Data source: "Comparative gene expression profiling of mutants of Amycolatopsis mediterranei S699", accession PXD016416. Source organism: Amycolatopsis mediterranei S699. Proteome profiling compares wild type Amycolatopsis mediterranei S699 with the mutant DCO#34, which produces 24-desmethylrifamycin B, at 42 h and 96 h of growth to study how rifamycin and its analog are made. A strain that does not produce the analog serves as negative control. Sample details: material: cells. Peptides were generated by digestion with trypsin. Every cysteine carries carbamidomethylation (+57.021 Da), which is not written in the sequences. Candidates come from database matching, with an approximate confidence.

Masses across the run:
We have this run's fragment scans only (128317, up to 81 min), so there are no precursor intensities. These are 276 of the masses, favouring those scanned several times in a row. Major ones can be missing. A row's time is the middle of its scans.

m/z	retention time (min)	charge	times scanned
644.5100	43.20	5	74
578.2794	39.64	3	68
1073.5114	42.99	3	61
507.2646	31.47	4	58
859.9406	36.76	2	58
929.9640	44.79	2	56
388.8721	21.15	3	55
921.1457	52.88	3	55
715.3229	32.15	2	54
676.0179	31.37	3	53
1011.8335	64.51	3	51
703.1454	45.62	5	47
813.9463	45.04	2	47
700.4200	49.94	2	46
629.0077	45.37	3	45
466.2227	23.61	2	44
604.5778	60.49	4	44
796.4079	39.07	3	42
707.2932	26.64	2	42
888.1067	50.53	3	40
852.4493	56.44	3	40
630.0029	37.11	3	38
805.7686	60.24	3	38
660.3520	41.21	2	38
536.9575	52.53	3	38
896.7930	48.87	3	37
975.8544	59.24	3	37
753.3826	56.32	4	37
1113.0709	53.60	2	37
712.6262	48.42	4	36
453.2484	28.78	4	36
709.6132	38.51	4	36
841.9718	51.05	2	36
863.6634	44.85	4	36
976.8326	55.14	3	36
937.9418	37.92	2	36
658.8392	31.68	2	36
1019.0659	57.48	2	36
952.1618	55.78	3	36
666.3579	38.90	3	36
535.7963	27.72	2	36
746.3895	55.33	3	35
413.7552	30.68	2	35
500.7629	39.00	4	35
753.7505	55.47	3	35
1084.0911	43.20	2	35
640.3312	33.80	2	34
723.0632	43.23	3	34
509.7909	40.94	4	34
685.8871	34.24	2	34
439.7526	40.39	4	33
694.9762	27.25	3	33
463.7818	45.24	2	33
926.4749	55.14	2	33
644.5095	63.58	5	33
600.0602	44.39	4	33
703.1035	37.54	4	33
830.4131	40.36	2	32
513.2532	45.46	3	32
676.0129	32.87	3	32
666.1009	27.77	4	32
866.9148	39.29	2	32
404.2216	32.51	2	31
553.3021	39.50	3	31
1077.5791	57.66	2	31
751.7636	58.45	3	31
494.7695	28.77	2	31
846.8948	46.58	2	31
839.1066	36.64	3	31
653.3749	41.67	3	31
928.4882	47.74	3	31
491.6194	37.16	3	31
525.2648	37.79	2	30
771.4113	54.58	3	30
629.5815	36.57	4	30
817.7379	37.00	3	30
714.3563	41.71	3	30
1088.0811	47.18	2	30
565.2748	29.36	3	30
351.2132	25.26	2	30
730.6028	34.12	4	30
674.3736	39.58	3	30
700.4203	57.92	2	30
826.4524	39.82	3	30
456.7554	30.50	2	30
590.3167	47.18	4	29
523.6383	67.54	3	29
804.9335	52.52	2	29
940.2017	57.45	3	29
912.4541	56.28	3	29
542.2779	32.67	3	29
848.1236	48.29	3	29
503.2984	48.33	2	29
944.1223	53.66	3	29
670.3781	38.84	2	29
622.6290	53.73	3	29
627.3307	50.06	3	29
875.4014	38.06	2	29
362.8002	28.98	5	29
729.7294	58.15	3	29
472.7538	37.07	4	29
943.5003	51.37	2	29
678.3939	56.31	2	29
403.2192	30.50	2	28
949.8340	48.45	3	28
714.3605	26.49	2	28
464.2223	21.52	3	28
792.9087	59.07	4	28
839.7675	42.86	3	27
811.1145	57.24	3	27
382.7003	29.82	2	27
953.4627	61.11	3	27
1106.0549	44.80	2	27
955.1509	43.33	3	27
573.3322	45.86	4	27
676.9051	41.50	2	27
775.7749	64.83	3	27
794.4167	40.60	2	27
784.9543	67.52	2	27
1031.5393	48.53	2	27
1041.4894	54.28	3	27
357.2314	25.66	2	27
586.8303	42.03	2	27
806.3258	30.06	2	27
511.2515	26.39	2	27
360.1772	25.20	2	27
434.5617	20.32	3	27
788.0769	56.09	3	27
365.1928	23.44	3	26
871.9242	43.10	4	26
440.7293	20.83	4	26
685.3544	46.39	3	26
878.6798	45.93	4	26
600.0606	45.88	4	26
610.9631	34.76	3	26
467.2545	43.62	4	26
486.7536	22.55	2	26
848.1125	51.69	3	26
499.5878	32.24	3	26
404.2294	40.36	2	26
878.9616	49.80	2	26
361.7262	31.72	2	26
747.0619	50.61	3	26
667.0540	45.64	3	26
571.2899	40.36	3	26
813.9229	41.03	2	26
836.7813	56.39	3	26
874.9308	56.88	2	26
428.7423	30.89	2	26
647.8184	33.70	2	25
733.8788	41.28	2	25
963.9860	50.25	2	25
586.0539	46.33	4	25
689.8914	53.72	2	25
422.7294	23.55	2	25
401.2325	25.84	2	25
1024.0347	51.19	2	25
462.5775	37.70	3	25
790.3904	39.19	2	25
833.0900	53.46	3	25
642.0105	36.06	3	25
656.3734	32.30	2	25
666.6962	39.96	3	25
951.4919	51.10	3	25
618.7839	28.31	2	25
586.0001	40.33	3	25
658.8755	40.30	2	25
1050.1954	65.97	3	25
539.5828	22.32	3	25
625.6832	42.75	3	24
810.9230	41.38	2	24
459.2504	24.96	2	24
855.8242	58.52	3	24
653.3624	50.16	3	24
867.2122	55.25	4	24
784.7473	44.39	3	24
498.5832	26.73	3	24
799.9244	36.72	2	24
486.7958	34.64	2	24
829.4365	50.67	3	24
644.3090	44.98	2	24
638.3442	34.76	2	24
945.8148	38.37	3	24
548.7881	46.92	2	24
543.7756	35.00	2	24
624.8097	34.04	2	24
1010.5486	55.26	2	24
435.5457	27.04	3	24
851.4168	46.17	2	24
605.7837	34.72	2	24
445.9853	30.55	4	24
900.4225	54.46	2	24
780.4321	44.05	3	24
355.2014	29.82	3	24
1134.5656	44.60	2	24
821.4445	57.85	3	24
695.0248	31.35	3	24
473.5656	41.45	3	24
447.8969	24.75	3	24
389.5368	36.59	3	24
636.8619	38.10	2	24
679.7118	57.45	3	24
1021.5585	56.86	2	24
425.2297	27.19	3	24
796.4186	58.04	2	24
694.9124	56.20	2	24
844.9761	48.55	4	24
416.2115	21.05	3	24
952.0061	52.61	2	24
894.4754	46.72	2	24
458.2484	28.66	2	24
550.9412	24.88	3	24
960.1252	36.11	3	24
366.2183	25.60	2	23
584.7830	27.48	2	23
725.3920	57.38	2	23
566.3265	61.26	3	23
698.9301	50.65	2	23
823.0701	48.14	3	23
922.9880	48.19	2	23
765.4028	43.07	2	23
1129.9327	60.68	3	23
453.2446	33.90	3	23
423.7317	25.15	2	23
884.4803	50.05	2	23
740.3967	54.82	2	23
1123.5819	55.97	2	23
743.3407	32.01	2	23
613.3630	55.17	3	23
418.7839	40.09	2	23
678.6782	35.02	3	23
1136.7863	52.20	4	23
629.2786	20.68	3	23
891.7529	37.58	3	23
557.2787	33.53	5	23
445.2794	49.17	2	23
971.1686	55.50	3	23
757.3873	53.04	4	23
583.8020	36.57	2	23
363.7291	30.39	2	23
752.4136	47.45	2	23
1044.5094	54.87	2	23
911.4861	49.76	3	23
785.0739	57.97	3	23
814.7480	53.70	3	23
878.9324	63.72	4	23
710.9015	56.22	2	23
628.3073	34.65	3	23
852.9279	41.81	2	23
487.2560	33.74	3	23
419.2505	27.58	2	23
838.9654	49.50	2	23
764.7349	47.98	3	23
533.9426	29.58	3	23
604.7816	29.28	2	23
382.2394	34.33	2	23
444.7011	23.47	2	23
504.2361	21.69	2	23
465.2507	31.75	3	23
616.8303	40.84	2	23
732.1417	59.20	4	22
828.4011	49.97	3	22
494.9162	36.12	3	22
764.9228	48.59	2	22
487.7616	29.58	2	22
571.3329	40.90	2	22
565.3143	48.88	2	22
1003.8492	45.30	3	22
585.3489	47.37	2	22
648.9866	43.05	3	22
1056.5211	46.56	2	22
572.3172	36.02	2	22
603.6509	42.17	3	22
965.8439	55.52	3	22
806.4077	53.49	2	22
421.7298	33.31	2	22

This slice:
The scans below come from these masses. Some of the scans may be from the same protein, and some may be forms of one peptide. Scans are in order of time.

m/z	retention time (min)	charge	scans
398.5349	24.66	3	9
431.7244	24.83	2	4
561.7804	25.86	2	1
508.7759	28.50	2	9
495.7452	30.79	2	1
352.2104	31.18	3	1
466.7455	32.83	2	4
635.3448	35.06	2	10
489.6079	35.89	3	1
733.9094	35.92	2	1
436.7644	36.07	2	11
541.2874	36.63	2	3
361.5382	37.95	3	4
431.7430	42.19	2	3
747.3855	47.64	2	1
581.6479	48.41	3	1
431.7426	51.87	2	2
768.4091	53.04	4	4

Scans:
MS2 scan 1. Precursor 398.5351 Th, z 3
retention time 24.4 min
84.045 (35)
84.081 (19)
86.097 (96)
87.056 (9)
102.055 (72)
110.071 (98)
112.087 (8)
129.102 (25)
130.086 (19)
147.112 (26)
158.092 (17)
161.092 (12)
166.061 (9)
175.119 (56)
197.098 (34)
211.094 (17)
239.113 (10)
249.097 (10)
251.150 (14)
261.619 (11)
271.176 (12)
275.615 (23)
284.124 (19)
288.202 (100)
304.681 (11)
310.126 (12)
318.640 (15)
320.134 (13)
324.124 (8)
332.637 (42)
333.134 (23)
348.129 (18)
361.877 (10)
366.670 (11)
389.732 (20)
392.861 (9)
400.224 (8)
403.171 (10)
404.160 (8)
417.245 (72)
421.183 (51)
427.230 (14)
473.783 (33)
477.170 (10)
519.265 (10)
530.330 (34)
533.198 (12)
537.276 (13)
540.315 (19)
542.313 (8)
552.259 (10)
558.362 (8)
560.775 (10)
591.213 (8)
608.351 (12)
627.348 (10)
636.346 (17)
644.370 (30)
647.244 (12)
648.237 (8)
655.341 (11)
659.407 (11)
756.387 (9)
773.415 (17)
Hits: unidentified

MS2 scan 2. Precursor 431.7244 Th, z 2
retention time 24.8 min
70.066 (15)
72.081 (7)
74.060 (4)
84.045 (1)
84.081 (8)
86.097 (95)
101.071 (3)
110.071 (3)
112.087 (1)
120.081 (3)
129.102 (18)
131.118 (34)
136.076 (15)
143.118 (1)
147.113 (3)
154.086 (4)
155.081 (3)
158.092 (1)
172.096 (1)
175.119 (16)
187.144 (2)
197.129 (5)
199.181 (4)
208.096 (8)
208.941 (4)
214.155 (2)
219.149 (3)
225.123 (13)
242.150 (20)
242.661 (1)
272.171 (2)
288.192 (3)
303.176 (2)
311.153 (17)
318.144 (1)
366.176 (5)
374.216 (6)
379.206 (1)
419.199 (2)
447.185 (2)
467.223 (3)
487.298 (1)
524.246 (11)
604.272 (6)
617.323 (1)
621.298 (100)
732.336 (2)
Hits: {"LQPGYER": "very likely"}
From: 1-deoxy-D-xylulose-5-phosphate synthase (dxs, A0A9R0NV05)
Fragment ions:
70.066 (15) [Imm-P]
72.081 (7) [?]
74.060 (4) [?]
84.045 (1) [Imm-E-H2O]
84.081 (8) [?]
86.097 (95) [Imm-L/I]
101.071 (3) [Imm-Q]
110.071 (3) [?]
112.087 (1) [Imm-R-NH3]
120.081 (3) [?]
129.102 (18) [?]
131.118 (34) [?]
136.076 (15) [Imm-Y]
143.118 (1) [?]
147.113 (3) [?]
154.086 (4) [?]
155.081 (3) [int(PG)]
158.092 (1) [y1-NH3]
172.096 (1) [?]
175.119 (16) [y1]
187.144 (2) [?]
197.129 (5) [?]
199.181 (4) [?]
208.096 (8) [?]
208.941 (4) [?]
214.155 (2) [a2]
219.149 (3) [?]
225.123 (13) [b2-NH3]
242.150 (20) [b2]
242.661 (1) [?]
272.171 (2) [?]
288.192 (3) [?]
303.176 (2) [?]
311.153 (17) [y5^2]
318.144 (1) [int(PGY)]
366.176 (5) [y6-H2O^2]
374.216 (6) [?]
379.206 (1) [?]
419.199 (2) [?]
447.185 (2) [int(PGYE)]
467.223 (3) [y3]
487.298 (1) [?]
524.246 (11) [y4]
604.272 (6) [y5-NH3]
617.323 (1) [?]
621.298 (100) [y5]
732.336 (2) [y6-NH3]

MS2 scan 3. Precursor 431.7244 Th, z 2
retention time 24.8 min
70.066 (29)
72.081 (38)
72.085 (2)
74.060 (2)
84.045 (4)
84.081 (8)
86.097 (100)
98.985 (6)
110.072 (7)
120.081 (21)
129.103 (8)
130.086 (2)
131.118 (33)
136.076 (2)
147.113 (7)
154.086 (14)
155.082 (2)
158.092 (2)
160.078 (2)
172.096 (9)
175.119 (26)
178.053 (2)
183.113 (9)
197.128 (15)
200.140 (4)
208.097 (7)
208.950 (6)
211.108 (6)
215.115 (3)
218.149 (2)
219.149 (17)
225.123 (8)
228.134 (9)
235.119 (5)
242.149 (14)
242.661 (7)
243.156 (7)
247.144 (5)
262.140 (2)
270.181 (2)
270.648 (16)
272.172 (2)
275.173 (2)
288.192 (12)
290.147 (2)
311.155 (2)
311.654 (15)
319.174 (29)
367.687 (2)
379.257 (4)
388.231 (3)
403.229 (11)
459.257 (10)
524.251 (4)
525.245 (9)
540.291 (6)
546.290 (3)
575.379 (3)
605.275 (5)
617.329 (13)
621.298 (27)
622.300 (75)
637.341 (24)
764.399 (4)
Same precursor as scan 2 and at about the same time. Recurring here: scan 2's b2, y1, y4, y5 and y5^2.
Hits: {"LQPGYER": "likely"}
From: 1-deoxy-D-xylulose-5-phosphate synthase (dxs, A0A9R0NV05), if the peptide is right
Fragment ions:
70.066 (29) [Imm-P]
72.081 (38) [?]
72.085 (2) [?]
74.060 (2) [?]
84.045 (4) [Imm-E-H2O]
84.081 (8) [?]
86.097 (100) [Imm-L/I]
98.985 (6) [?]
110.072 (7) [?]
120.081 (21) [?]
129.103 (8) [?]
130.086 (2) [?]
131.118 (33) [?]
136.076 (2) [Imm-Y]
147.113 (7) [?]
154.086 (14) [?]
155.082 (2) [?]
158.092 (2) [y1-NH3]
160.078 (2) [?]
172.096 (9) [?]
175.119 (26) [y1]
178.053 (2) [?]
183.113 (9) [?]
197.128 (15) [?]
200.140 (4) [?]
208.097 (7) [?]
208.950 (6) [?]
211.108 (6) [?]
215.115 (3) [?]
218.149 (2) [?]
219.149 (17) [?]
225.123 (8) [b2-NH3]
228.134 (9) [?]
235.119 (5) [?]
242.149 (14) [b2]
242.661 (7) [?]
243.156 (7) [?]
247.144 (5) [?]
262.140 (2) [?]
270.181 (2) [?]
270.648 (16) [?]
272.172 (2) [?]
275.173 (2) [?]
288.192 (12) [?]
290.147 (2) [?]
311.155 (2) [y5^2]
311.654 (15) [?]
319.174 (29) [?]
367.687 (2) [?]
379.257 (4) [?]
388.231 (3) [?]
403.229 (11) [?]
459.257 (10) [?]
524.251 (4) [y4]
525.245 (9) [?]
540.291 (6) [?]
546.290 (3) [?]
575.379 (3) [?]
605.275 (5) [?]
617.329 (13) [?]
621.298 (27) [y5]
622.300 (75) [?]
637.341 (24) [?]
764.399 (4) [?]

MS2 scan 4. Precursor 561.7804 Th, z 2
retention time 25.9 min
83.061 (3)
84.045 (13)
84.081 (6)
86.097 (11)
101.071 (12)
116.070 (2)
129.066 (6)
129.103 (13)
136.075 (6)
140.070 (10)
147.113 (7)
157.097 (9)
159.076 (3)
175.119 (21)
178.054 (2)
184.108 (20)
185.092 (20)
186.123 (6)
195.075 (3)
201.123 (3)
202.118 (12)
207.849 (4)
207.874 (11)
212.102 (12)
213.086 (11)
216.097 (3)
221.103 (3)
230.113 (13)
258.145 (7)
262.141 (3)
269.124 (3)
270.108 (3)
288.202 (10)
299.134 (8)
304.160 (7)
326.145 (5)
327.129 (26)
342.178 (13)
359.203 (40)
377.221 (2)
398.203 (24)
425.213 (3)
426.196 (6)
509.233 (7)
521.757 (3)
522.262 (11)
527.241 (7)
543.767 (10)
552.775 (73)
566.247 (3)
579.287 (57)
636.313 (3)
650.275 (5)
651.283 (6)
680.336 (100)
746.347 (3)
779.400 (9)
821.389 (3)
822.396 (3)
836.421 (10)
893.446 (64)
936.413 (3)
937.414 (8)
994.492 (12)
Hits: {"QTGGVTGYPSR": "near certain"}
From: 1-deoxy-D-xylulose-5-phosphate synthase (dxs, A0A9R0NV05)
Fragment ions:
83.061 (3) [?]
84.045 (13) [Imm-Q-NH3]
84.081 (6) [?]
86.097 (11) [?]
101.071 (12) [a1]
116.070 (2) [?]
129.066 (6) [?]
129.103 (13) [int(GV-CO)]
136.075 (6) [Imm-Y]
140.070 (10) [?]
147.113 (7) [?]
157.097 (9) [int(GV)]
159.076 (3) [int(TG)]
175.119 (21) [y1]
178.054 (2) [?]
184.108 (20) [?]
185.092 (20) [int(PS)]
186.123 (6) [?]
195.075 (3) [?]
201.123 (3) [int(VT)]
202.118 (12) [a2]
207.849 (4) [?]
207.874 (11) [?]
212.102 (12) [b2-H2O]
213.086 (11) [b2-NH3]
216.097 (3) [int(TGG)]
221.103 (3) [?]
230.113 (13) [b2]
258.145 (7) [int(GVT)]
262.141 (3) [?]
269.124 (3) [b3-H2O]
270.108 (3) [b3-NH3]
288.202 (10) [?]
299.134 (8) [?]
304.160 (7) [?]
326.145 (5) [b4-H2O]
327.129 (26) [b4-NH3]
342.178 (13) [y3-NH3]
359.203 (40) [y3]
377.221 (2) [?]
398.203 (24) [?]
425.213 (3) [b5-H2O]
426.196 (6) [b5-NH3]
509.233 (7) [?]
521.757 (3) [?]
522.262 (11) [y4]
527.241 (7) [b6-NH3]
543.767 (10) [?]
552.775 (73) [prec-H2O^2]
566.247 (3) [?]
579.287 (57) [y5]
636.313 (3) [?]
650.275 (5) [?]
651.283 (6) [?]
680.336 (100) [y6]
746.347 (3) [b8-H2O]
779.400 (9) [y7]
821.389 (3) [?]
822.396 (3) [?]
836.421 (10) [y8]
893.446 (64) [y9]
936.413 (3) [?]
937.414 (8) [?]
994.492 (12) [y10]

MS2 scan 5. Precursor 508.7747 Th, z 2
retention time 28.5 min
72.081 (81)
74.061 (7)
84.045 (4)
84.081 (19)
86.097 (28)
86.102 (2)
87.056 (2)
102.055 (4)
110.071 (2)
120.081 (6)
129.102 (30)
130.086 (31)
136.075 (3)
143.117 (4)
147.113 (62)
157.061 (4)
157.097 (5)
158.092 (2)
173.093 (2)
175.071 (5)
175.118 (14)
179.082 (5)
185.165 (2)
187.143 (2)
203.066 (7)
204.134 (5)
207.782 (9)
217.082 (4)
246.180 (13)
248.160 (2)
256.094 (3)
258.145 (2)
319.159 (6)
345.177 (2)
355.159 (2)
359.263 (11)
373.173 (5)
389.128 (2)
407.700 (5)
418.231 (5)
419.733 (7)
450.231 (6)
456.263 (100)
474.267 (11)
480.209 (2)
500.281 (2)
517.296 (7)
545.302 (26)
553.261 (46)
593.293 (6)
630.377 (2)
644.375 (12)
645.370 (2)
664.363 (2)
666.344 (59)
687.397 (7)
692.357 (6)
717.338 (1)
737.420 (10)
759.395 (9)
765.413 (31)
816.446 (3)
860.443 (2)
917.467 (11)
Hits: {"VGTDVAAVER": "near certain"}
From: 1-deoxy-D-xylulose-5-phosphate synthase (dxs, A0A9R0NV05)
Fragment ions:
72.081 (81) [Imm-V]
74.061 (7) [Imm-T]
84.045 (4) [Imm-E-H2O]
84.081 (19) [?]
86.097 (28) [?]
86.102 (2) [?]
87.056 (2) [?]
102.055 (4) [Imm-E]
110.071 (2) [?]
120.081 (6) [?]
129.102 (30) [a2]
130.086 (31) [?]
136.075 (3) [?]
143.117 (4) [?]
147.113 (62) [?]
157.061 (4) [?]
157.097 (5) [b2]
158.092 (2) [y1-NH3]
173.093 (2) [?]
175.071 (5) [?]
175.118 (14) [y1]
179.082 (5) [?]
185.165 (2) [?]
187.143 (2) [?]
203.066 (7) [?]
204.134 (5) [?]
207.782 (9) [?]
217.082 (4) [int(TD)]
246.180 (13) [?]
248.160 (2) [?]
256.094 (3) [?]
258.145 (2) [b3]
319.159 (6) [?]
345.177 (2) [a4]
355.159 (2) [b4-H2O]
359.263 (11) [?]
373.173 (5) [b4]
389.128 (2) [?]
407.700 (5) [?]
418.231 (5) [?]
419.733 (7) [?]
450.231 (6) [y9-H2O^2]
456.263 (100) [y4-H2O]
474.267 (11) [y4]
480.209 (2) [?]
500.281 (2) [?]
517.296 (7) [?]
545.302 (26) [y5]
553.261 (46) [?]
593.293 (6) [?]
630.377 (2) [?]
644.375 (12) [y6]
645.370 (2) [?]
664.363 (2) [?]
666.344 (59) [?]
687.397 (7) [?]
692.357 (6) [?]
717.338 (1) [?]
737.420 (10) [?]
759.395 (9) [y7]
765.413 (31) [?]
816.446 (3) [?]
860.443 (2) [y8]
917.467 (11) [y9]

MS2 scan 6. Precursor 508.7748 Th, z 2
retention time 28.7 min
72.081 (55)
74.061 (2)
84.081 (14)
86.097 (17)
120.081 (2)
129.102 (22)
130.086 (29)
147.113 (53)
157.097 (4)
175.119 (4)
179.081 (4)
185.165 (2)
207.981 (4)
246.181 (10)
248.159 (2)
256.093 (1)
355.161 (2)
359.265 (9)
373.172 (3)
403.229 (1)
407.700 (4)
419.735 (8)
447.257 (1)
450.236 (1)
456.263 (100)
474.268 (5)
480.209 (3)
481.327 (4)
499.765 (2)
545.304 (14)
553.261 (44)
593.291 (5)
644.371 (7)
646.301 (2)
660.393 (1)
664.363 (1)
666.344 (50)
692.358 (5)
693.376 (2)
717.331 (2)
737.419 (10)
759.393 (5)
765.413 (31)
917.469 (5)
The same precursor as scan 5 and at about the same time. Recurring here: scan 5's b2, b4, y1, y4, y5, y6, y7 and y9.
Hits: {"VGTDVAAVER": "near certain"}
From: 1-deoxy-D-xylulose-5-phosphate synthase (dxs, A0A9R0NV05)
Fragment ions:
72.081 (55) [Imm-V]
74.061 (2) [Imm-T]
84.081 (14) [?]
86.097 (17) [?]
120.081 (2) [?]
129.102 (22) [a2]
130.086 (29) [?]
147.113 (53) [?]
157.097 (4) [b2]
175.119 (4) [y1]
179.081 (4) [?]
185.165 (2) [?]
207.981 (4) [?]
246.181 (10) [?]
248.159 (2) [?]
256.093 (1) [?]
355.161 (2) [b4-H2O]
359.265 (9) [?]
373.172 (3) [b4]
403.229 (1) [y3]
407.700 (4) [?]
419.735 (8) [?]
447.257 (1) [?]
450.236 (1) [y9-H2O^2]
456.263 (100) [?]
474.268 (5) [y4]
480.209 (3) [?]
481.327 (4) [?]
499.765 (2) [prec-H2O^2]
545.304 (14) [y5]
553.261 (44) [?]
593.291 (5) [?]
644.371 (7) [y6]
646.301 (2) [?]
660.393 (1) [?]
664.363 (1) [?]
666.344 (50) [?]
692.358 (5) [?]
693.376 (2) [?]
717.331 (2) [?]
737.419 (10) [?]
759.393 (5) [y7]
765.413 (31) [?]
917.469 (5) [y9]

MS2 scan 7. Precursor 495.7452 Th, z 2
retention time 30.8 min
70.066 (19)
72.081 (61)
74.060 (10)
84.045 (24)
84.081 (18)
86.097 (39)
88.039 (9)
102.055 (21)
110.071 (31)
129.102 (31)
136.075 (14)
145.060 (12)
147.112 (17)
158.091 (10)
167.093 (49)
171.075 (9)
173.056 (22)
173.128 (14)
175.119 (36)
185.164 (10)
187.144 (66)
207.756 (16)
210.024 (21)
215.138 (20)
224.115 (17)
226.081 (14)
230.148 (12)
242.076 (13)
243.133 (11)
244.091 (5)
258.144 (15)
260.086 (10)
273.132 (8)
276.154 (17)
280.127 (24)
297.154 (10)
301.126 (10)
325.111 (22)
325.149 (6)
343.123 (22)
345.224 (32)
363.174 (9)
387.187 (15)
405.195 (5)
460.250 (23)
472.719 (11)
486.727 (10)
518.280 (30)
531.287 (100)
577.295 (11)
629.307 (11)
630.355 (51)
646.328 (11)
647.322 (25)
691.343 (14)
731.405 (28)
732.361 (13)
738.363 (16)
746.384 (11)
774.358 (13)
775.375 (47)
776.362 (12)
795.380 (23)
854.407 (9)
Hits: {"DGSTVADVAR": "near certain"}
From: Two-component system response regulator (RAM_33865, A0A9R0P2Z9)
Fragment ions:
70.066 (19) [?]
72.081 (61) [Imm-V]
74.060 (10) [Imm-T]
84.045 (24) [?]
84.081 (18) [?]
86.097 (39) [?]
88.039 (9) [a1]
102.055 (21) [?]
110.071 (31) [?]
129.102 (31) [?]
136.075 (14) [?]
145.060 (12) [a2]
147.112 (17) [?]
158.091 (10) [y1-NH3]
167.093 (49) [?]
171.075 (9) [?]
173.056 (22) [b2]
173.128 (14) [?]
175.119 (36) [y1]
185.164 (10) [?]
187.144 (66) [?]
207.756 (16) [?]
210.024 (21) [?]
215.138 (20) [?]
224.115 (17) [?]
226.081 (14) [?]
230.148 (12) [?]
242.076 (13) [b3-H2O]
243.133 (11) [?]
244.091 (5) [?]
258.144 (15) [?]
260.086 (10) [b3]
273.132 (8) [?]
276.154 (17) [?]
280.127 (24) [?]
297.154 (10) [?]
301.126 (10) [?]
325.111 (22) [?]
325.149 (6) [?]
343.123 (22) [b4-H2O]
345.224 (32) [y3]
363.174 (9) [?]
387.187 (15) [int(TVAD)]
405.195 (5) [?]
460.250 (23) [y4]
472.719 (11) [?]
486.727 (10) [?]
518.280 (30) [?]
531.287 (100) [y5]
577.295 (11) [?]
629.307 (11) [?]
630.355 (51) [y6]
646.328 (11) [?]
647.322 (25) [?]
691.343 (14) [?]
731.405 (28) [y7]
732.361 (13) [?]
738.363 (16) [?]
746.384 (11) [?]
774.358 (13) [?]
775.375 (47) [?]
776.362 (12) [?]
795.380 (23) [?]
854.407 (9) [?]

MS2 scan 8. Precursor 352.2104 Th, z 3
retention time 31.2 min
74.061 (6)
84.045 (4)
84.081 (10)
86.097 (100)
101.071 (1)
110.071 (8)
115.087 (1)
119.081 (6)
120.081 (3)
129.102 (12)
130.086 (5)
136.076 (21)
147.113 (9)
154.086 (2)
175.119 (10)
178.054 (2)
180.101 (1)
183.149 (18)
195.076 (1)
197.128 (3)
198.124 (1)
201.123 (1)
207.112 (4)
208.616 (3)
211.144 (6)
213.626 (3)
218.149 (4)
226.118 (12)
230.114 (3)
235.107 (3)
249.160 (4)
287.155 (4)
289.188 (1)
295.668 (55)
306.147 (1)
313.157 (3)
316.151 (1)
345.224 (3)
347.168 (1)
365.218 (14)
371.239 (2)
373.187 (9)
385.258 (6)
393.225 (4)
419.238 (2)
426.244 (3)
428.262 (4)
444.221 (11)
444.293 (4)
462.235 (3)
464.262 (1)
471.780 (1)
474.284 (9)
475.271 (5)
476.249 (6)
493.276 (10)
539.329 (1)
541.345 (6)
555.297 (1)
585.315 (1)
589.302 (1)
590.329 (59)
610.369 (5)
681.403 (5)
Hits: {"PIYAALHAAK": "very likely"}
From: 1-deoxy-D-xylulose-5-phosphate synthase (dxs, A0A9R0NV05)
Fragment ions:
74.061 (6) [y1^2]
84.045 (4) [?]
84.081 (10) [Imm-K-NH3]
86.097 (100) [Imm-L/I]
101.071 (1) [?]
110.071 (8) [Imm-H]
115.087 (1) [?]
119.081 (6) [?]
120.081 (3) [?]
129.102 (12) [y1-H2O]
130.086 (5) [y1-NH3]
136.076 (21) [Imm-Y]
147.113 (9) [y1]
154.086 (2) [?]
175.119 (10) [?]
178.054 (2) [?]
180.101 (1) [?]
183.149 (18) [a2]
195.076 (1) [?]
197.128 (3) [?]
198.124 (1) [?]
201.123 (1) [y2-NH3]
207.112 (4) [?]
208.616 (3) [?]
211.144 (6) [b2]
213.626 (3) [y4^2]
218.149 (4) [y2]
226.118 (12) [?]
230.114 (3) [?]
235.107 (3) [?]
249.160 (4) [?]
287.155 (4) [?]
289.188 (1) [y3]
295.668 (55) [?]
306.147 (1) [?]
313.157 (3) [?]
316.151 (1) [?]
345.224 (3) [?]
347.168 (1) [?]
365.218 (14) [?]
371.239 (2) [?]
373.187 (9) [?]
385.258 (6) [?]
393.225 (4) [int(AALH)]
419.238 (2) [b8^2]
426.244 (3) [y4]
428.262 (4) [?]
444.221 (11) [?]
444.293 (4) [?]
462.235 (3) [?]
464.262 (1) [?]
471.780 (1) [?]
474.284 (9) [?]
475.271 (5) [?]
476.249 (6) [?]
493.276 (10) [?]
539.329 (1) [y5]
541.345 (6) [?]
555.297 (1) [?]
585.315 (1) [?]
589.302 (1) [?]
590.329 (59) [?]
610.369 (5) [y6]
681.403 (5) [y7]

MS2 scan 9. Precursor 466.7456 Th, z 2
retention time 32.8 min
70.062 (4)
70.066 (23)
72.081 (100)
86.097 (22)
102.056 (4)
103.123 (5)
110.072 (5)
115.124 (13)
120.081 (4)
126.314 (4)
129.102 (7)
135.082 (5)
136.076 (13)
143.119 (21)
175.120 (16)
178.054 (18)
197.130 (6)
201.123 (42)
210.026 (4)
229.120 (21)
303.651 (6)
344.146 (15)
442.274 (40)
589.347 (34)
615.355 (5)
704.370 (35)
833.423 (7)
Hits: {"VEDFPVAR": "near certain"}
From: Aminotransferase (RAM_01055, A0A9R0NQF5)
Fragment ions:
70.062 (4) [?]
70.066 (23) [Imm-P]
72.081 (100) [Imm-V]
86.097 (22) [?]
102.056 (4) [Imm-E]
103.123 (5) [?]
110.072 (5) [?]
115.124 (13) [?]
120.081 (4) [Imm-F]
126.314 (4) [?]
129.102 (7) [?]
135.082 (5) [?]
136.076 (13) [?]
143.119 (21) [?]
175.120 (16) [y1]
178.054 (18) [?]
197.130 (6) [int(PV)]
201.123 (42) [a2]
210.026 (4) [?]
229.120 (21) [b2]
303.651 (6) [?]
344.146 (15) [b3]
442.274 (40) [y4]
589.347 (34) [y5]
615.355 (5) [?]
704.370 (35) [y6]
833.423 (7) [y7]

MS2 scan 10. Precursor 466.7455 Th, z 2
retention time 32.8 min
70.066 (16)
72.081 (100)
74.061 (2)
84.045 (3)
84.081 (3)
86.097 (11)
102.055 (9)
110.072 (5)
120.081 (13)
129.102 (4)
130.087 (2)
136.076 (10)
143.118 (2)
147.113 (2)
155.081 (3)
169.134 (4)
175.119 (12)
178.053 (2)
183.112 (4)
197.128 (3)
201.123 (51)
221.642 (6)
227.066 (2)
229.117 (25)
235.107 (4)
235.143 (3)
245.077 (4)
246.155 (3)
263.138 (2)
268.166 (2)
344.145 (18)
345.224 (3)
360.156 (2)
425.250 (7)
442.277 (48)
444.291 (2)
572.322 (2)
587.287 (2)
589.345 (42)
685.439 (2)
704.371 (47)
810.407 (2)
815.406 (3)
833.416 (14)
Same precursor as scan 9 and at about the same time. Recurring here: that scan's b2, b3, y1, y4, y5, y6 and y7.
Hits: {"VEDFPVAR": "near certain"}
From: Aminotransferase (RAM_01055, A0A9R0NQF5)
Fragment ions:
70.066 (16) [Imm-P]
72.081 (100) [Imm-V]
74.061 (2) [?]
84.045 (3) [Imm-E-H2O]
84.081 (3) [?]
86.097 (11) [?]
102.055 (9) [Imm-E]
110.072 (5) [?]
120.081 (13) [Imm-F]
129.102 (4) [?]
130.087 (2) [?]
136.076 (10) [?]
143.118 (2) [?]
147.113 (2) [?]
155.081 (3) [?]
169.134 (4) [int(PV-CO)]
175.119 (12) [y1]
178.053 (2) [?]
183.112 (4) [?]
197.128 (3) [int(PV)]
201.123 (51) [a2]
221.642 (6) [y4^2]
227.066 (2) [int(ED-H2O)]
229.117 (25) [b2]
235.107 (4) [?]
235.143 (3) [?]
245.077 (4) [int(ED)]
246.155 (3) [y2]
263.138 (2) [?]
268.166 (2) [int(PVA)]
344.145 (18) [b3]
345.224 (3) [y3]
360.156 (2) [int(DFP)]
425.250 (7) [y4-NH3]
442.277 (48) [y4]
444.291 (2) [?]
572.322 (2) [y5-NH3]
587.287 (2) [?]
589.345 (42) [y5]
685.439 (2) [?]
704.371 (47) [y6]
810.407 (2) [?]
815.406 (3) [y7-H2O]
833.416 (14) [y7]

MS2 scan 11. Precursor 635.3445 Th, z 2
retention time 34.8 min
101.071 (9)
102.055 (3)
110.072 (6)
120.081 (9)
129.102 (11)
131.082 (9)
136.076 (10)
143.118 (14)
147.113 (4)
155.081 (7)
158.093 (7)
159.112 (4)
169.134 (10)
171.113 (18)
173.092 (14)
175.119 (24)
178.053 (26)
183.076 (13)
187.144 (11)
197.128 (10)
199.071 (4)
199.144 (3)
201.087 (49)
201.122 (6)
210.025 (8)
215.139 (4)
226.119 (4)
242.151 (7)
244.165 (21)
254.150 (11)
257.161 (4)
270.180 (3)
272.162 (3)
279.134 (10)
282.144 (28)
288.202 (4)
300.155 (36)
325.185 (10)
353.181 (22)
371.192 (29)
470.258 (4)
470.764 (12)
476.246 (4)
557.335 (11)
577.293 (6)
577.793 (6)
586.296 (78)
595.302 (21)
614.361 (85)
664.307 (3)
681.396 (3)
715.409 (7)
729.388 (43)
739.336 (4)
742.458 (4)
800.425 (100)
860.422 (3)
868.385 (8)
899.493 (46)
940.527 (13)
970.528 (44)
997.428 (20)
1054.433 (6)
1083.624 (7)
Hits: {"EAVAVADGPTALR": "near certain"}
From: 1-deoxy-D-xylulose-5-phosphate synthase (dxs, A0A9R0NV05)
Fragment ions:
101.071 (9) [?]
102.055 (3) [a1]
110.072 (6) [?]
120.081 (9) [?]
129.102 (11) [?]
131.082 (9) [?]
136.076 (10) [?]
143.118 (14) [int(AV-CO)]
147.113 (4) [?]
155.081 (7) [int(GP)]
158.093 (7) [y1-NH3]
159.112 (4) [?]
169.134 (10) [?]
171.113 (18) [int(AV)]
173.092 (14) [a2]
175.119 (24) [y1]
178.053 (26) [?]
183.076 (13) [b2-H2O]
187.144 (11) [?]
197.128 (10) [?]
199.071 (4) [?]
199.144 (3) [?]
201.087 (49) [b2]
201.122 (6) [?]
210.025 (8) [?]
215.139 (4) [?]
226.119 (4) [?]
242.151 (7) [int(AVA)]
244.165 (21) [?]
254.150 (11) [?]
257.161 (4) [?]
270.180 (3) [int(VAV)]
272.162 (3) [a3]
279.134 (10) [?]
282.144 (28) [b3-H2O]
288.202 (4) [y2]
300.155 (36) [b3]
325.185 (10) [?]
353.181 (22) [b4-H2O]
371.192 (29) [b4]
470.258 (4) [b5]
470.764 (12) [?]
476.246 (4) [?]
557.335 (11) [y5]
577.293 (6) [?]
577.793 (6) [?]
586.296 (78) [?]
595.302 (21) [?]
614.361 (85) [y6]
664.307 (3) [?]
681.396 (3) [?]
715.409 (7) [?]
729.388 (43) [y7]
739.336 (4) [?]
742.458 (4) [?]
800.425 (100) [y8]
860.422 (3) [?]
868.385 (8) [?]
899.493 (46) [y9]
940.527 (13) [?]
970.528 (44) [y10]
997.428 (20) [?]
1054.433 (6) [?]
1083.624 (7) [?]

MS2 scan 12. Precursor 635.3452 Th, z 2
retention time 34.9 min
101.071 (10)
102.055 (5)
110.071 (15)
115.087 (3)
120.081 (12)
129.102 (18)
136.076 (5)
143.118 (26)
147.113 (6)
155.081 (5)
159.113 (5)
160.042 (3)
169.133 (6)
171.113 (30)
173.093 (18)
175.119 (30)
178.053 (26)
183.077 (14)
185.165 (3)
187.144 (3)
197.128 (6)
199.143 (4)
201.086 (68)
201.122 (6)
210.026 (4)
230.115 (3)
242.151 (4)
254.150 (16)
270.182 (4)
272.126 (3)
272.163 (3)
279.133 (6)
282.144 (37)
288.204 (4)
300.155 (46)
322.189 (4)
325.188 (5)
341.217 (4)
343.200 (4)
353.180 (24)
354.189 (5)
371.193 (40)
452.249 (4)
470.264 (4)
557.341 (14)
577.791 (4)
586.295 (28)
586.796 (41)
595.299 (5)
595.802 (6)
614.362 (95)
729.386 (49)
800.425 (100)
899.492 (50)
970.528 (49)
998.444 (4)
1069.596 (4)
The same precursor as scan 11 and at about the same time. The peaks in common include scan 11's y1, y2, y5, y6, y7, y8, y9 and y10.
Hits: {"EAVAVADGPTALR": "near certain"}
From: 1-deoxy-D-xylulose-5-phosphate synthase (dxs, A0A9R0NV05)
Fragment ions:
101.071 (10) [?]
102.055 (5) [a1]
110.071 (15) [?]
115.087 (3) [?]
120.081 (12) [?]
129.102 (18) [?]
136.076 (5) [?]
143.118 (26) [int(AV-CO)]
147.113 (6) [?]
155.081 (5) [int(GP)]
159.113 (5) [?]
160.042 (3) [?]
169.133 (6) [?]
171.113 (30) [int(AV)]
173.093 (18) [a2]
175.119 (30) [y1]
178.053 (26) [?]
183.077 (14) [b2-H2O]
185.165 (3) [?]
187.144 (3) [?]
197.128 (6) [?]
199.143 (4) [?]
201.086 (68) [b2]
201.122 (6) [?]
210.026 (4) [?]
230.115 (3) [?]
242.151 (4) [int(AVA)]
254.150 (16) [?]
270.182 (4) [int(VAV)]
272.126 (3) [?]
272.163 (3) [a3]
279.133 (6) [?]
282.144 (37) [b3-H2O]
288.204 (4) [y2]
300.155 (46) [b3]
322.189 (4) [?]
325.188 (5) [?]
341.217 (4) [int(AVAV)]
343.200 (4) [a4]
353.180 (24) [b4-H2O]
354.189 (5) [?]
371.193 (40) [b4]
452.249 (4) [b5-H2O]
470.264 (4) [b5]
557.341 (14) [y5]
577.791 (4) [?]
586.295 (28) [?]
586.796 (41) [?]
595.299 (5) [?]
595.802 (6) [?]
614.362 (95) [y6]
729.386 (49) [y7]
800.425 (100) [y8]
899.492 (50) [y9]
970.528 (49) [y10]
998.444 (4) [?]
1069.596 (4) [y11]

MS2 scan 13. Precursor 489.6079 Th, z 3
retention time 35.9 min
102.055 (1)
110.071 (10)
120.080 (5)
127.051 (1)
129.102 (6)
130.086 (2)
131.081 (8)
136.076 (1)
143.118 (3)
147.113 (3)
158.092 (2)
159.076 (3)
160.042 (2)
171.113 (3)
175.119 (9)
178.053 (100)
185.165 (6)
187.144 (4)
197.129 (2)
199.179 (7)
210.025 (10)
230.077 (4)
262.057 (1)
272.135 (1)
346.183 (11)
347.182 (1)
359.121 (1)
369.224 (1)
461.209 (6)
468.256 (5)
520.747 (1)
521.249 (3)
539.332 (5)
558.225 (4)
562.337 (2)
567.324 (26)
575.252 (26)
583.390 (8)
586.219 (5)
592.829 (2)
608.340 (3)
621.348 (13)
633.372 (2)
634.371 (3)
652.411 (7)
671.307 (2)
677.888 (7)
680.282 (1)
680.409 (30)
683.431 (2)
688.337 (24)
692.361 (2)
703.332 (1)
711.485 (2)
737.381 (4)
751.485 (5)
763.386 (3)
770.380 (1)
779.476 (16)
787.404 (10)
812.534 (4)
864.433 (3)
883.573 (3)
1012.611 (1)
Hits: {"DRPVVIVINDNGR": "near certain"}
From: 1-deoxy-D-xylulose-5-phosphate synthase (dxs, A0A9R0NV05)
Fragment ions:
102.055 (1) [?]
110.071 (10) [?]
120.080 (5) [?]
127.051 (1) [?]
129.102 (6) [?]
130.086 (2) [?]
131.081 (8) [?]
136.076 (1) [?]
143.118 (3) [?]
147.113 (3) [?]
158.092 (2) [y1-NH3]
159.076 (3) [?]
160.042 (2) [?]
171.113 (3) [?]
175.119 (9) [y1]
178.053 (100) [?]
185.165 (6) [?]
187.144 (4) [?]
197.129 (2) [?]
199.179 (7) [?]
210.025 (10) [?]
230.077 (4) [?]
262.057 (1) [?]
272.135 (1) [b2]
346.183 (11) [y3]
347.182 (1) [?]
359.121 (1) [?]
369.224 (1) [?]
461.209 (6) [y4]
468.256 (5) [b4]
520.747 (1) [?]
521.249 (3) [?]
539.332 (5) [a5]
558.225 (4) [y5-NH3]
562.337 (2) [?]
567.324 (26) [b5]
575.252 (26) [y5]
583.390 (8) [?]
586.219 (5) [?]
592.829 (2) [?]
608.340 (3) [?]
621.348 (13) [?]
633.372 (2) [?]
634.371 (3) [?]
652.411 (7) [a6]
671.307 (2) [y6-NH3]
677.888 (7) [?]
680.282 (1) [?]
680.409 (30) [b6]
683.431 (2) [?]
688.337 (24) [y6]
692.361 (2) [?]
703.332 (1) [?]
711.485 (2) [?]
737.381 (4) [?]
751.485 (5) [a7]
763.386 (3) [?]
770.380 (1) [y7-NH3]
779.476 (16) [b7]
787.404 (10) [y7]
812.534 (4) [?]
864.433 (3) [?]
883.573 (3) [?]
1012.611 (1) [?]

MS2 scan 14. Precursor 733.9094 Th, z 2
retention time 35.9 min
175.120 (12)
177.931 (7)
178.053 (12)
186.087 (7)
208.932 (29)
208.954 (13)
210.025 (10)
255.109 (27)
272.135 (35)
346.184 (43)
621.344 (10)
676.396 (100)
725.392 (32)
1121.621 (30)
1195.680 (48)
The same neutral mass as scan 13, in a different charge state and at about the same time. The peaks in common include that scan's b2, y1 and y3.
Hits: {"DRPVVIVINDNGR": "very likely"}
From: 1-deoxy-D-xylulose-5-phosphate synthase (dxs, A0A9R0NV05)
Fragment ions:
175.120 (12) [y1]
177.931 (7) [?]
178.053 (12) [?]
186.087 (7) [?]
208.932 (29) [?]
208.954 (13) [?]
210.025 (10) [?]
255.109 (27) [b2-NH3]
272.135 (35) [b2]
346.184 (43) [y3]
621.344 (10) [?]
676.396 (100) [y12^2]
725.392 (32) [prec-NH3^2]
1121.621 (30) [b10]
1195.680 (48) [y11]

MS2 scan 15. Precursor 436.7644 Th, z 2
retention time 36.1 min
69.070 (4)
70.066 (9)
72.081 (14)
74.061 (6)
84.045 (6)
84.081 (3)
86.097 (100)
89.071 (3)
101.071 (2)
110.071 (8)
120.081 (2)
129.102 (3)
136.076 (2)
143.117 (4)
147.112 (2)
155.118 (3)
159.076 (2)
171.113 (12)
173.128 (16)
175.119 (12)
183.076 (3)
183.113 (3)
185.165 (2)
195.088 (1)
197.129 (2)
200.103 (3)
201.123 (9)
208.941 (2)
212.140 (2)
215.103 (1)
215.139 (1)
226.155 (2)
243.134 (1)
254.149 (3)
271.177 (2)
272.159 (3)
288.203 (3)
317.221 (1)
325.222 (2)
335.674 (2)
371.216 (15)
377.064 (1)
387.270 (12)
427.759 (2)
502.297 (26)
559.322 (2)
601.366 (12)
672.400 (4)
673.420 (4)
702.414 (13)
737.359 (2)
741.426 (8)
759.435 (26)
Hits: {"IGTVDVLR": "near certain"}
From: 1-deoxy-D-xylulose-5-phosphate synthase (dxs, A0A9R0NV05)
Fragment ions:
69.070 (4) [?]
70.066 (9) [?]
72.081 (14) [Imm-V]
74.061 (6) [Imm-T]
84.045 (6) [?]
84.081 (3) [?]
86.097 (100) [Imm-L/I]
89.071 (3) [?]
101.071 (2) [?]
110.071 (8) [?]
120.081 (2) [?]
129.102 (3) [?]
136.076 (2) [?]
143.117 (4) [a2]
147.112 (2) [?]
155.118 (3) [?]
159.076 (2) [int(GT)]
171.113 (12) [b2]
173.128 (16) [int(TV-CO)]
175.119 (12) [y1]
183.076 (3) [?]
183.113 (3) [int(TV-H2O)]
185.165 (2) [?]
195.088 (1) [?]
197.129 (2) [?]
200.103 (3) [?]
201.123 (9) [int(TV)]
208.941 (2) [?]
212.140 (2) [?]
215.103 (1) [int(VD)]
215.139 (1) [?]
226.155 (2) [?]
243.134 (1) [?]
254.149 (3) [b3-H2O]
271.177 (2) [y2-NH3]
272.159 (3) [b3]
288.203 (3) [y2]
317.221 (1) [?]
325.222 (2) [?]
335.674 (2) [?]
371.216 (15) [y7-H2O^2]
377.064 (1) [?]
387.270 (12) [y3]
427.759 (2) [prec-H2O^2]
502.297 (26) [y4]
559.322 (2) [?]
601.366 (12) [y5]
672.400 (4) [?]
673.420 (4) [?]
702.414 (13) [y6]
737.359 (2) [?]
741.426 (8) [y7-H2O]
759.435 (26) [y7]

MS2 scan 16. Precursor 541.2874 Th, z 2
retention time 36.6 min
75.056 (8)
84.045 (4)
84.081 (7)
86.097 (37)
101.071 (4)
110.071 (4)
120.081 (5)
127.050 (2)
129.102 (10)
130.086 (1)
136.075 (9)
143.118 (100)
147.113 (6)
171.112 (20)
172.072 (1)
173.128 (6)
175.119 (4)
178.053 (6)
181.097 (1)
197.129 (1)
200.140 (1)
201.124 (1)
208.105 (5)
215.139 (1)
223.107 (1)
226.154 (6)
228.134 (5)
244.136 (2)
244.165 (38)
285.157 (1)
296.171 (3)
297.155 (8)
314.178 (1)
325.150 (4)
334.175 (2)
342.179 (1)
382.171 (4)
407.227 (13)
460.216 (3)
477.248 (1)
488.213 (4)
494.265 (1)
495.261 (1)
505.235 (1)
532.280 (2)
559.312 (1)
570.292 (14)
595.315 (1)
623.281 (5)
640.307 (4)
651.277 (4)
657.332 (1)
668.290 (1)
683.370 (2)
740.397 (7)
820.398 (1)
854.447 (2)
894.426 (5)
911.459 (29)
Hits: {"GIGNGIYYPK": "near certain"}
From: Aminotransferase (RAM_01055, A0A9R0NQF5)
Fragment ions:
75.056 (8) [?]
84.045 (4) [?]
84.081 (7) [Imm-K-NH3]
86.097 (37) [Imm-L/I]
101.071 (4) [?]
110.071 (4) [?]
120.081 (5) [?]
127.050 (2) [?]
129.102 (10) [y1-H2O]
130.086 (1) [y1-NH3]
136.075 (9) [Imm-Y]
143.118 (100) [a2]
147.113 (6) [y1]
171.112 (20) [b2]
172.072 (1) [int(GN)]
173.128 (6) [?]
175.119 (4) [?]
178.053 (6) [?]
181.097 (1) [?]
197.129 (1) [?]
200.140 (1) [a3]
201.124 (1) [?]
208.105 (5) [?]
215.139 (1) [?]
223.107 (1) [?]
226.154 (6) [y2-H2O]
228.134 (5) [b3]
244.136 (2) [?]
244.165 (38) [y2]
285.157 (1) [int(IGN)]
296.171 (3) [?]
297.155 (8) [?]
314.178 (1) [?]
325.150 (4) [b4-NH3]
334.175 (2) [int(GIY)]
342.179 (1) [b4]
382.171 (4) [b5-NH3]
407.227 (13) [y3]
460.216 (3) [?]
477.248 (1) [?]
488.213 (4) [?]
494.265 (1) [?]
495.261 (1) [b6-NH3]
505.235 (1) [?]
532.280 (2) [prec-H2O^2]
559.312 (1) [?]
570.292 (14) [y4]
595.315 (1) [?]
623.281 (5) [?]
640.307 (4) [?]
651.277 (4) [?]
657.332 (1) [b7-H2O]
668.290 (1) [?]
683.370 (2) [y5]
740.397 (7) [y6]
820.398 (1) [b8-H2O]
854.447 (2) [y7]
894.426 (5) [y8-NH3]
911.459 (29) [y8]

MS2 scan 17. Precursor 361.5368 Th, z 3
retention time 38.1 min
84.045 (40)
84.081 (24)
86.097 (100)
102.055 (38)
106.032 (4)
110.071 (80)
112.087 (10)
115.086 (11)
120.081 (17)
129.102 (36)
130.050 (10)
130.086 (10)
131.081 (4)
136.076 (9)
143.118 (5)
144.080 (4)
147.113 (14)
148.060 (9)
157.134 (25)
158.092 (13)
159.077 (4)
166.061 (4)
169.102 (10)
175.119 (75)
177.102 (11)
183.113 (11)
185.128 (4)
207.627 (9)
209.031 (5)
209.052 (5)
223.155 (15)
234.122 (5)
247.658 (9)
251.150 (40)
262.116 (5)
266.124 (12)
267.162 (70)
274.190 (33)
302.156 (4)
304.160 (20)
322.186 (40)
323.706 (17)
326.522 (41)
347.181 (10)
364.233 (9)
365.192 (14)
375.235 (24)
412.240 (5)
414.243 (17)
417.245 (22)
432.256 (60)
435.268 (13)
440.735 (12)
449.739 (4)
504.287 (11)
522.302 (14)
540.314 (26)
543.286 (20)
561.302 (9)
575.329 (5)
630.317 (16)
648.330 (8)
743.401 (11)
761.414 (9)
Hits: {"ALHLSEGTVR": "near certain"}
From: Two-component system response regulator (RAM_33865, A0A9R0P2Z9)
Fragment ions:
84.045 (40) [Imm-E-H2O]
84.081 (24) [?]
86.097 (100) [Imm-L/I]
102.055 (38) [Imm-E]
106.032 (4) [?]
110.071 (80) [Imm-H]
112.087 (10) [Imm-R-NH3]
115.086 (11) [?]
120.081 (17) [?]
129.102 (36) [?]
130.050 (10) [?]
130.086 (10) [?]
131.081 (4) [int(GT-CO)]
136.076 (9) [?]
143.118 (5) [?]
144.080 (4) [?]
147.113 (14) [?]
148.060 (9) [?]
157.134 (25) [a2]
158.092 (13) [y1-NH3]
159.077 (4) [int(GT)]
166.061 (4) [?]
169.102 (10) [?]
175.119 (75) [y1]
177.102 (11) [?]
183.113 (11) [?]
185.128 (4) [b2]
207.627 (9) [y4-H2O^2]
209.031 (5) [?]
209.052 (5) [?]
223.155 (15) [int(LH-CO)]
234.122 (5) [?]
247.658 (9) [?]
251.150 (40) [int(LH)]
262.116 (5) [?]
266.124 (12) [?]
267.162 (70) [?]
274.190 (33) [y2]
302.156 (4) [?]
304.160 (20) [?]
322.186 (40) [b3]
323.706 (17) [?]
326.522 (41) [?]
347.181 (10) [?]
364.233 (9) [int(LHL)]
365.192 (14) [?]
375.235 (24) [y3]
412.240 (5) [?]
414.243 (17) [y4-H2O]
417.245 (22) [?]
432.256 (60) [y4]
435.268 (13) [b4]
440.735 (12) [y8-H2O^2]
449.739 (4) [y8^2]
504.287 (11) [b5-H2O]
522.302 (14) [b5]
540.314 (26) [?]
543.286 (20) [y5-H2O]
561.302 (9) [y5]
575.329 (5) [?]
630.317 (16) [y6-H2O]
648.330 (8) [y6]
743.401 (11) [y7-H2O]
761.414 (9) [y7]

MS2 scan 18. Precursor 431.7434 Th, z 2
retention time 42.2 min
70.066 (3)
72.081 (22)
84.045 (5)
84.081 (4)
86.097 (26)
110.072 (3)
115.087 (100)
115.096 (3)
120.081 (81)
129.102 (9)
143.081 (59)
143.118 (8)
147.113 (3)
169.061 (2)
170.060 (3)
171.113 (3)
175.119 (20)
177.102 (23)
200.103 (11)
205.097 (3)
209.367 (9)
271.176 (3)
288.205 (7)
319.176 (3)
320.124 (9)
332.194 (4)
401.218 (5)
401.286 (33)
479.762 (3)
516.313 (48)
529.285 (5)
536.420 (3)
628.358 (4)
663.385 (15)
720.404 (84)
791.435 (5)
Hits: {"AAGFDLLR": "near certain"}
From: 1-deoxy-D-xylulose-5-phosphate synthase (dxs, A0A9R0NV05)
Fragment ions:
70.066 (3) [?]
72.081 (22) [?]
84.045 (5) [?]
84.081 (4) [?]
86.097 (26) [Imm-L/I]
110.072 (3) [?]
115.087 (100) [a2]
115.096 (3) [?]
120.081 (81) [Imm-F]
129.102 (9) [?]
143.081 (59) [b2]
143.118 (8) [?]
147.113 (3) [?]
169.061 (2) [?]
170.060 (3) [?]
171.113 (3) [?]
175.119 (20) [y1]
177.102 (23) [int(GF-CO)]
200.103 (11) [b3]
205.097 (3) [int(GF)]
209.367 (9) [?]
271.176 (3) [y2-NH3]
288.205 (7) [y2]
319.176 (3) [?]
320.124 (9) [int(GFD)]
332.194 (4) [y5^2]
401.218 (5) [?]
401.286 (33) [y3]
479.762 (3) [?]
516.313 (48) [y4]
529.285 (5) [?]
536.420 (3) [?]
628.358 (4) [?]
663.385 (15) [y5]
720.404 (84) [y6]
791.435 (5) [y7]

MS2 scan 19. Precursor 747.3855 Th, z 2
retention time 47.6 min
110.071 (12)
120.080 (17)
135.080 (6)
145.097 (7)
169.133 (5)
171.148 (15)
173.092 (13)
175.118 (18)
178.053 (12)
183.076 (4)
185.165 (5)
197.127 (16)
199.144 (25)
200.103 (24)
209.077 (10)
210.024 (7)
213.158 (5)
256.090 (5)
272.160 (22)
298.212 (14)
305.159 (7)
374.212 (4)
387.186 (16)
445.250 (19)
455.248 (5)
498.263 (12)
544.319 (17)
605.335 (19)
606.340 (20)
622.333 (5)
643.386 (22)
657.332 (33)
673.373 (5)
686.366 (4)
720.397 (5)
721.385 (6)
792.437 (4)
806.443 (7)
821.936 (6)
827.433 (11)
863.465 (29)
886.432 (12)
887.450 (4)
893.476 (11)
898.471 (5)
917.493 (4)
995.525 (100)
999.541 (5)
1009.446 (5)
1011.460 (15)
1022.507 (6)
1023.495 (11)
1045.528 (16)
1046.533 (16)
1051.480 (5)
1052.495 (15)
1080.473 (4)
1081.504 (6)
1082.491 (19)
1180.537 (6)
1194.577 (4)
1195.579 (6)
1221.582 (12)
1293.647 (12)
Hits: unidentified
Several fragments fit a peptide of similar m/z: LGTDLPAGLPADAAGR/2 at m/z 747.90, with 175.12 [y1] | 272.16 [b3] | 374.21 [y4] | 387.19 [b4] | 657.33 [y7] | 827.43 [y9] | 898.47 [y10] | 995.53 [y11]

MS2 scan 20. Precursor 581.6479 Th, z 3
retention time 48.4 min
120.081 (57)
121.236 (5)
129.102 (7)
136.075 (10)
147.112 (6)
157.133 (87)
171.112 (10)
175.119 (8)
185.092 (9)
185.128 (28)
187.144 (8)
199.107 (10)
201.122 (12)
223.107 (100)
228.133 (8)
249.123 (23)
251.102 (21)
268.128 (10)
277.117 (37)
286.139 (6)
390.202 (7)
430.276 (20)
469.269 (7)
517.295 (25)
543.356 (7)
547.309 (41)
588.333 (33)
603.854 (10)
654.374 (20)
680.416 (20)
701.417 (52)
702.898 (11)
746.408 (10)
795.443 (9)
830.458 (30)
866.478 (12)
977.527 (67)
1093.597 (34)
Hits: {"SYSPTIGGLADHLAALR as its M+1 isotope": "near certain"}
From: 1-deoxy-D-xylulose-5-phosphate synthase (dxs, A0A9R0NV05)
Fragment ions:
120.081 (57) [?]
121.236 (5) [?]
129.102 (7) [?]
136.075 (10) [Imm-Y]
147.112 (6) [?]
157.133 (87) [?]
171.112 (10) [?]
175.119 (8) [y1]
185.092 (9) [?]
185.128 (28) [?]
187.144 (8) [?]
199.107 (10) [?]
201.122 (12) [?]
223.107 (100) [a2]
228.133 (8) [int(IGG)]
249.123 (23) [?]
251.102 (21) [b2]
268.128 (10) [int(SPT-H2O)]
277.117 (37) [?]
286.139 (6) [int(SPT)]
390.202 (7) [?]
430.276 (20) [y4]
469.269 (7) [?]
517.295 (25) [?]
543.356 (7) [y5]
547.309 (41) [y11^2]
588.333 (33) [?]
603.854 (10) [y12^2]
654.374 (20) [y13^2]
680.416 (20) [y6]
701.417 (52) [?]
702.898 (11) [y14^2]
746.408 (10) [y15^2]
795.443 (9) [y7]
830.458 (30) [?]
866.478 (12) [y8]
977.527 (67) [?]
1093.597 (34) [y11]

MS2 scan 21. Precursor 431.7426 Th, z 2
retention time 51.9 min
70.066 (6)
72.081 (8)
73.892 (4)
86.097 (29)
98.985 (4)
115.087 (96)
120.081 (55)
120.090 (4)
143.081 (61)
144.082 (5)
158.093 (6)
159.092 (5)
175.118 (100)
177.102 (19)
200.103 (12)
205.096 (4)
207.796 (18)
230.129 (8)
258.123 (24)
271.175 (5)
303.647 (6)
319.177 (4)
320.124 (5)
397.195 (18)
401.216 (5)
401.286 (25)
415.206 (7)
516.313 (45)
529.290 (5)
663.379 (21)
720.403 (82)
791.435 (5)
The same precursor as scan 18, but 10 min later. The peaks in common include scan 18's b2, b3, y1, y3, y4, y5, y6 and y7.
Hits: {"AAGFDLLR": "near certain"}
From: 1-deoxy-D-xylulose-5-phosphate synthase (dxs, A0A9R0NV05)
Fragment ions:
70.066 (6) [?]
72.081 (8) [?]
73.892 (4) [?]
86.097 (29) [Imm-L/I]
98.985 (4) [?]
115.087 (96) [a2]
120.081 (55) [Imm-F]
120.090 (4) [?]
143.081 (61) [b2]
144.082 (5) [?]
158.093 (6) [y1-NH3]
159.092 (5) [?]
175.118 (100) [y1]
177.102 (19) [int(GF-CO)]
200.103 (12) [b3]
205.096 (4) [int(GF)]
207.796 (18) [?]
230.129 (8) [?]
258.123 (24) [?]
271.175 (5) [y2-NH3]
303.647 (6) [?]
319.177 (4) [?]
320.124 (5) [int(GFD)]
397.195 (18) [?]
401.216 (5) [?]
401.286 (25) [y3]
415.206 (7) [?]
516.313 (45) [y4]
529.290 (5) [?]
663.379 (21) [y5]
720.403 (82) [y6]
791.435 (5) [y7]

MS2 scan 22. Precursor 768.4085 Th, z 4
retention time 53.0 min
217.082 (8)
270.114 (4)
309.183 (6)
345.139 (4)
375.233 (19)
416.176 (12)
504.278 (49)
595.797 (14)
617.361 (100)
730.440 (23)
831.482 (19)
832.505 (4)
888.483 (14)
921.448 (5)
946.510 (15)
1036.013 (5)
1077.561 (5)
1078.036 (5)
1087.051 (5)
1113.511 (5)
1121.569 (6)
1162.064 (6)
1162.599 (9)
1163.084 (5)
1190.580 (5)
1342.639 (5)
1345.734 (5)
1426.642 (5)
Hits: {"AVSEQALSLPVHPHLTESDLDTIIETVR": "toss-up"}
From: Aminotransferase (RAM_01055, A0A9R0NQF5), if the peptide is right
Fragment ions:
217.082 (8) [int(SE)]
270.114 (4) [?]
309.183 (6) [y5^2]
345.139 (4) [int(SEQ)]
375.233 (19) [y3]
416.176 (12) [int(SEQA)]
504.278 (49) [y4]
595.797 (14) [?]
617.361 (100) [y5]
730.440 (23) [y6]
831.482 (19) [y7]
832.505 (4) [?]
888.483 (14) [?]
921.448 (5) [?]
946.510 (15) [y8]
1036.013 (5) [?]
1077.561 (5) [y19-H2O^2]
1078.036 (5) [y19-NH3^2]
1087.051 (5) [?]
1113.511 (5) [?]
1121.569 (6) [?]
1162.064 (6) [b22-H2O^2]
1162.599 (9) [?]
1163.084 (5) [?]
1190.580 (5) [?]
1342.639 (5) [?]
1345.734 (5) [?]
1426.642 (5) [?]

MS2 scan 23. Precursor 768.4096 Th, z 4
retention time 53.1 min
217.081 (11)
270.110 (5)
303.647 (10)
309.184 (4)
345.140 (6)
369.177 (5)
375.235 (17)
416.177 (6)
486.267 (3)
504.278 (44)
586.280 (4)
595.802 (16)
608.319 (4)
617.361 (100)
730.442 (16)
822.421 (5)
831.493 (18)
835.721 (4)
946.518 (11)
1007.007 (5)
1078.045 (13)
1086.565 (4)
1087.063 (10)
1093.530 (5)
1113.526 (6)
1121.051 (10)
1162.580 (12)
Hits: {"AVSEQALSLPVHPHLTESDLDTIIETVR": "very likely"}
From: Aminotransferase (RAM_01055, A0A9R0NQF5)
Fragment ions:
217.081 (11) [int(SE)]
270.110 (5) [?]
303.647 (10) [?]
309.184 (4) [y5^2]
345.140 (6) [int(SEQ)]
369.177 (5) [b4-H2O]
375.235 (17) [y3]
416.177 (6) [int(SEQA)]
486.267 (3) [y4-H2O]
504.278 (44) [y4]
586.280 (4) [b6]
595.802 (16) [?]
608.319 (4) [b12-NH3^2]
617.361 (100) [y5]
730.442 (16) [y6]
822.421 (5) [?]
831.493 (18) [y7]
835.721 (4) [?]
946.518 (11) [y8]
1007.007 (5) [?]
1078.045 (13) [y19-NH3^2]
1086.565 (4) [y19^2]
1087.063 (10) [?]
1093.530 (5) [?]
1113.526 (6) [?]
1121.051 (10) [?]
1162.580 (12) [b22-NH3^2]

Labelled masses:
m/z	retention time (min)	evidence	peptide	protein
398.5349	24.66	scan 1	no label	-
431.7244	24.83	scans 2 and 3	LQPGYER	dxs
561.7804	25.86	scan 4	QTGGVTGYPSR	dxs
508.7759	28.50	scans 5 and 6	VGTDVAAVER	dxs
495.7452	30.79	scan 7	DGSTVADVAR	Two-component system response regulator (A0A9R0P2Z9)
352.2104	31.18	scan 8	PIYAALHAAK	dxs
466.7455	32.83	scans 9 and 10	VEDFPVAR	Aminotransferase (A0A9R0NQF5)
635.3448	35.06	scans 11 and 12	EAVAVADGPTALR	dxs
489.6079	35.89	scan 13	DRPVVIVINDNGR	dxs
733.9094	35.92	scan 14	DRPVVIVINDNGR	dxs
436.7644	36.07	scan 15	IGTVDVLR	dxs
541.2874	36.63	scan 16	GIGNGIYYPK	Aminotransferase (A0A9R0NQF5)
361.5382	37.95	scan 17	ALHLSEGTVR	Two-component system response regulator (A0A9R0P2Z9)
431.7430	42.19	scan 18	AAGFDLLR	dxs
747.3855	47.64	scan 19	no label	-
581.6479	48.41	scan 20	SYSPTIGGLADHLAALR as its M+1 isotope	dxs
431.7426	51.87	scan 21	AAGFDLLR	dxs
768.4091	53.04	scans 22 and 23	AVSEQALSLPVHPHLTESDLDTIIETVR	Aminotransferase (A0A9R0NQF5)

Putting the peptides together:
- Scans 2, 4, 5, 6, 8, 11, 12, 13, 14, 15, 18, 20 and 21: 9 peptides of 1-deoxy-D-xylulose-5-phosphate synthase (dxs, A0A9R0NV05). These scans cover residues 83-101, 163-199, 217-226, 457-469 and 475-492 of its 635 residues. Scan 3 may belong here too.
- Scans 7 and 17: 2 peptides of Two-component system response regulator (RAM_33865, A0A9R0P2Z9). These scans cover residues 154-173 of its 201 residues.
- Scans 9, 10, 16 and 23: 3 peptides of Aminotransferase (RAM_01055, A0A9R0NQF5). These scans cover residues 300-309 and 328-363 of its 368 residues. Scan 22 may belong here too.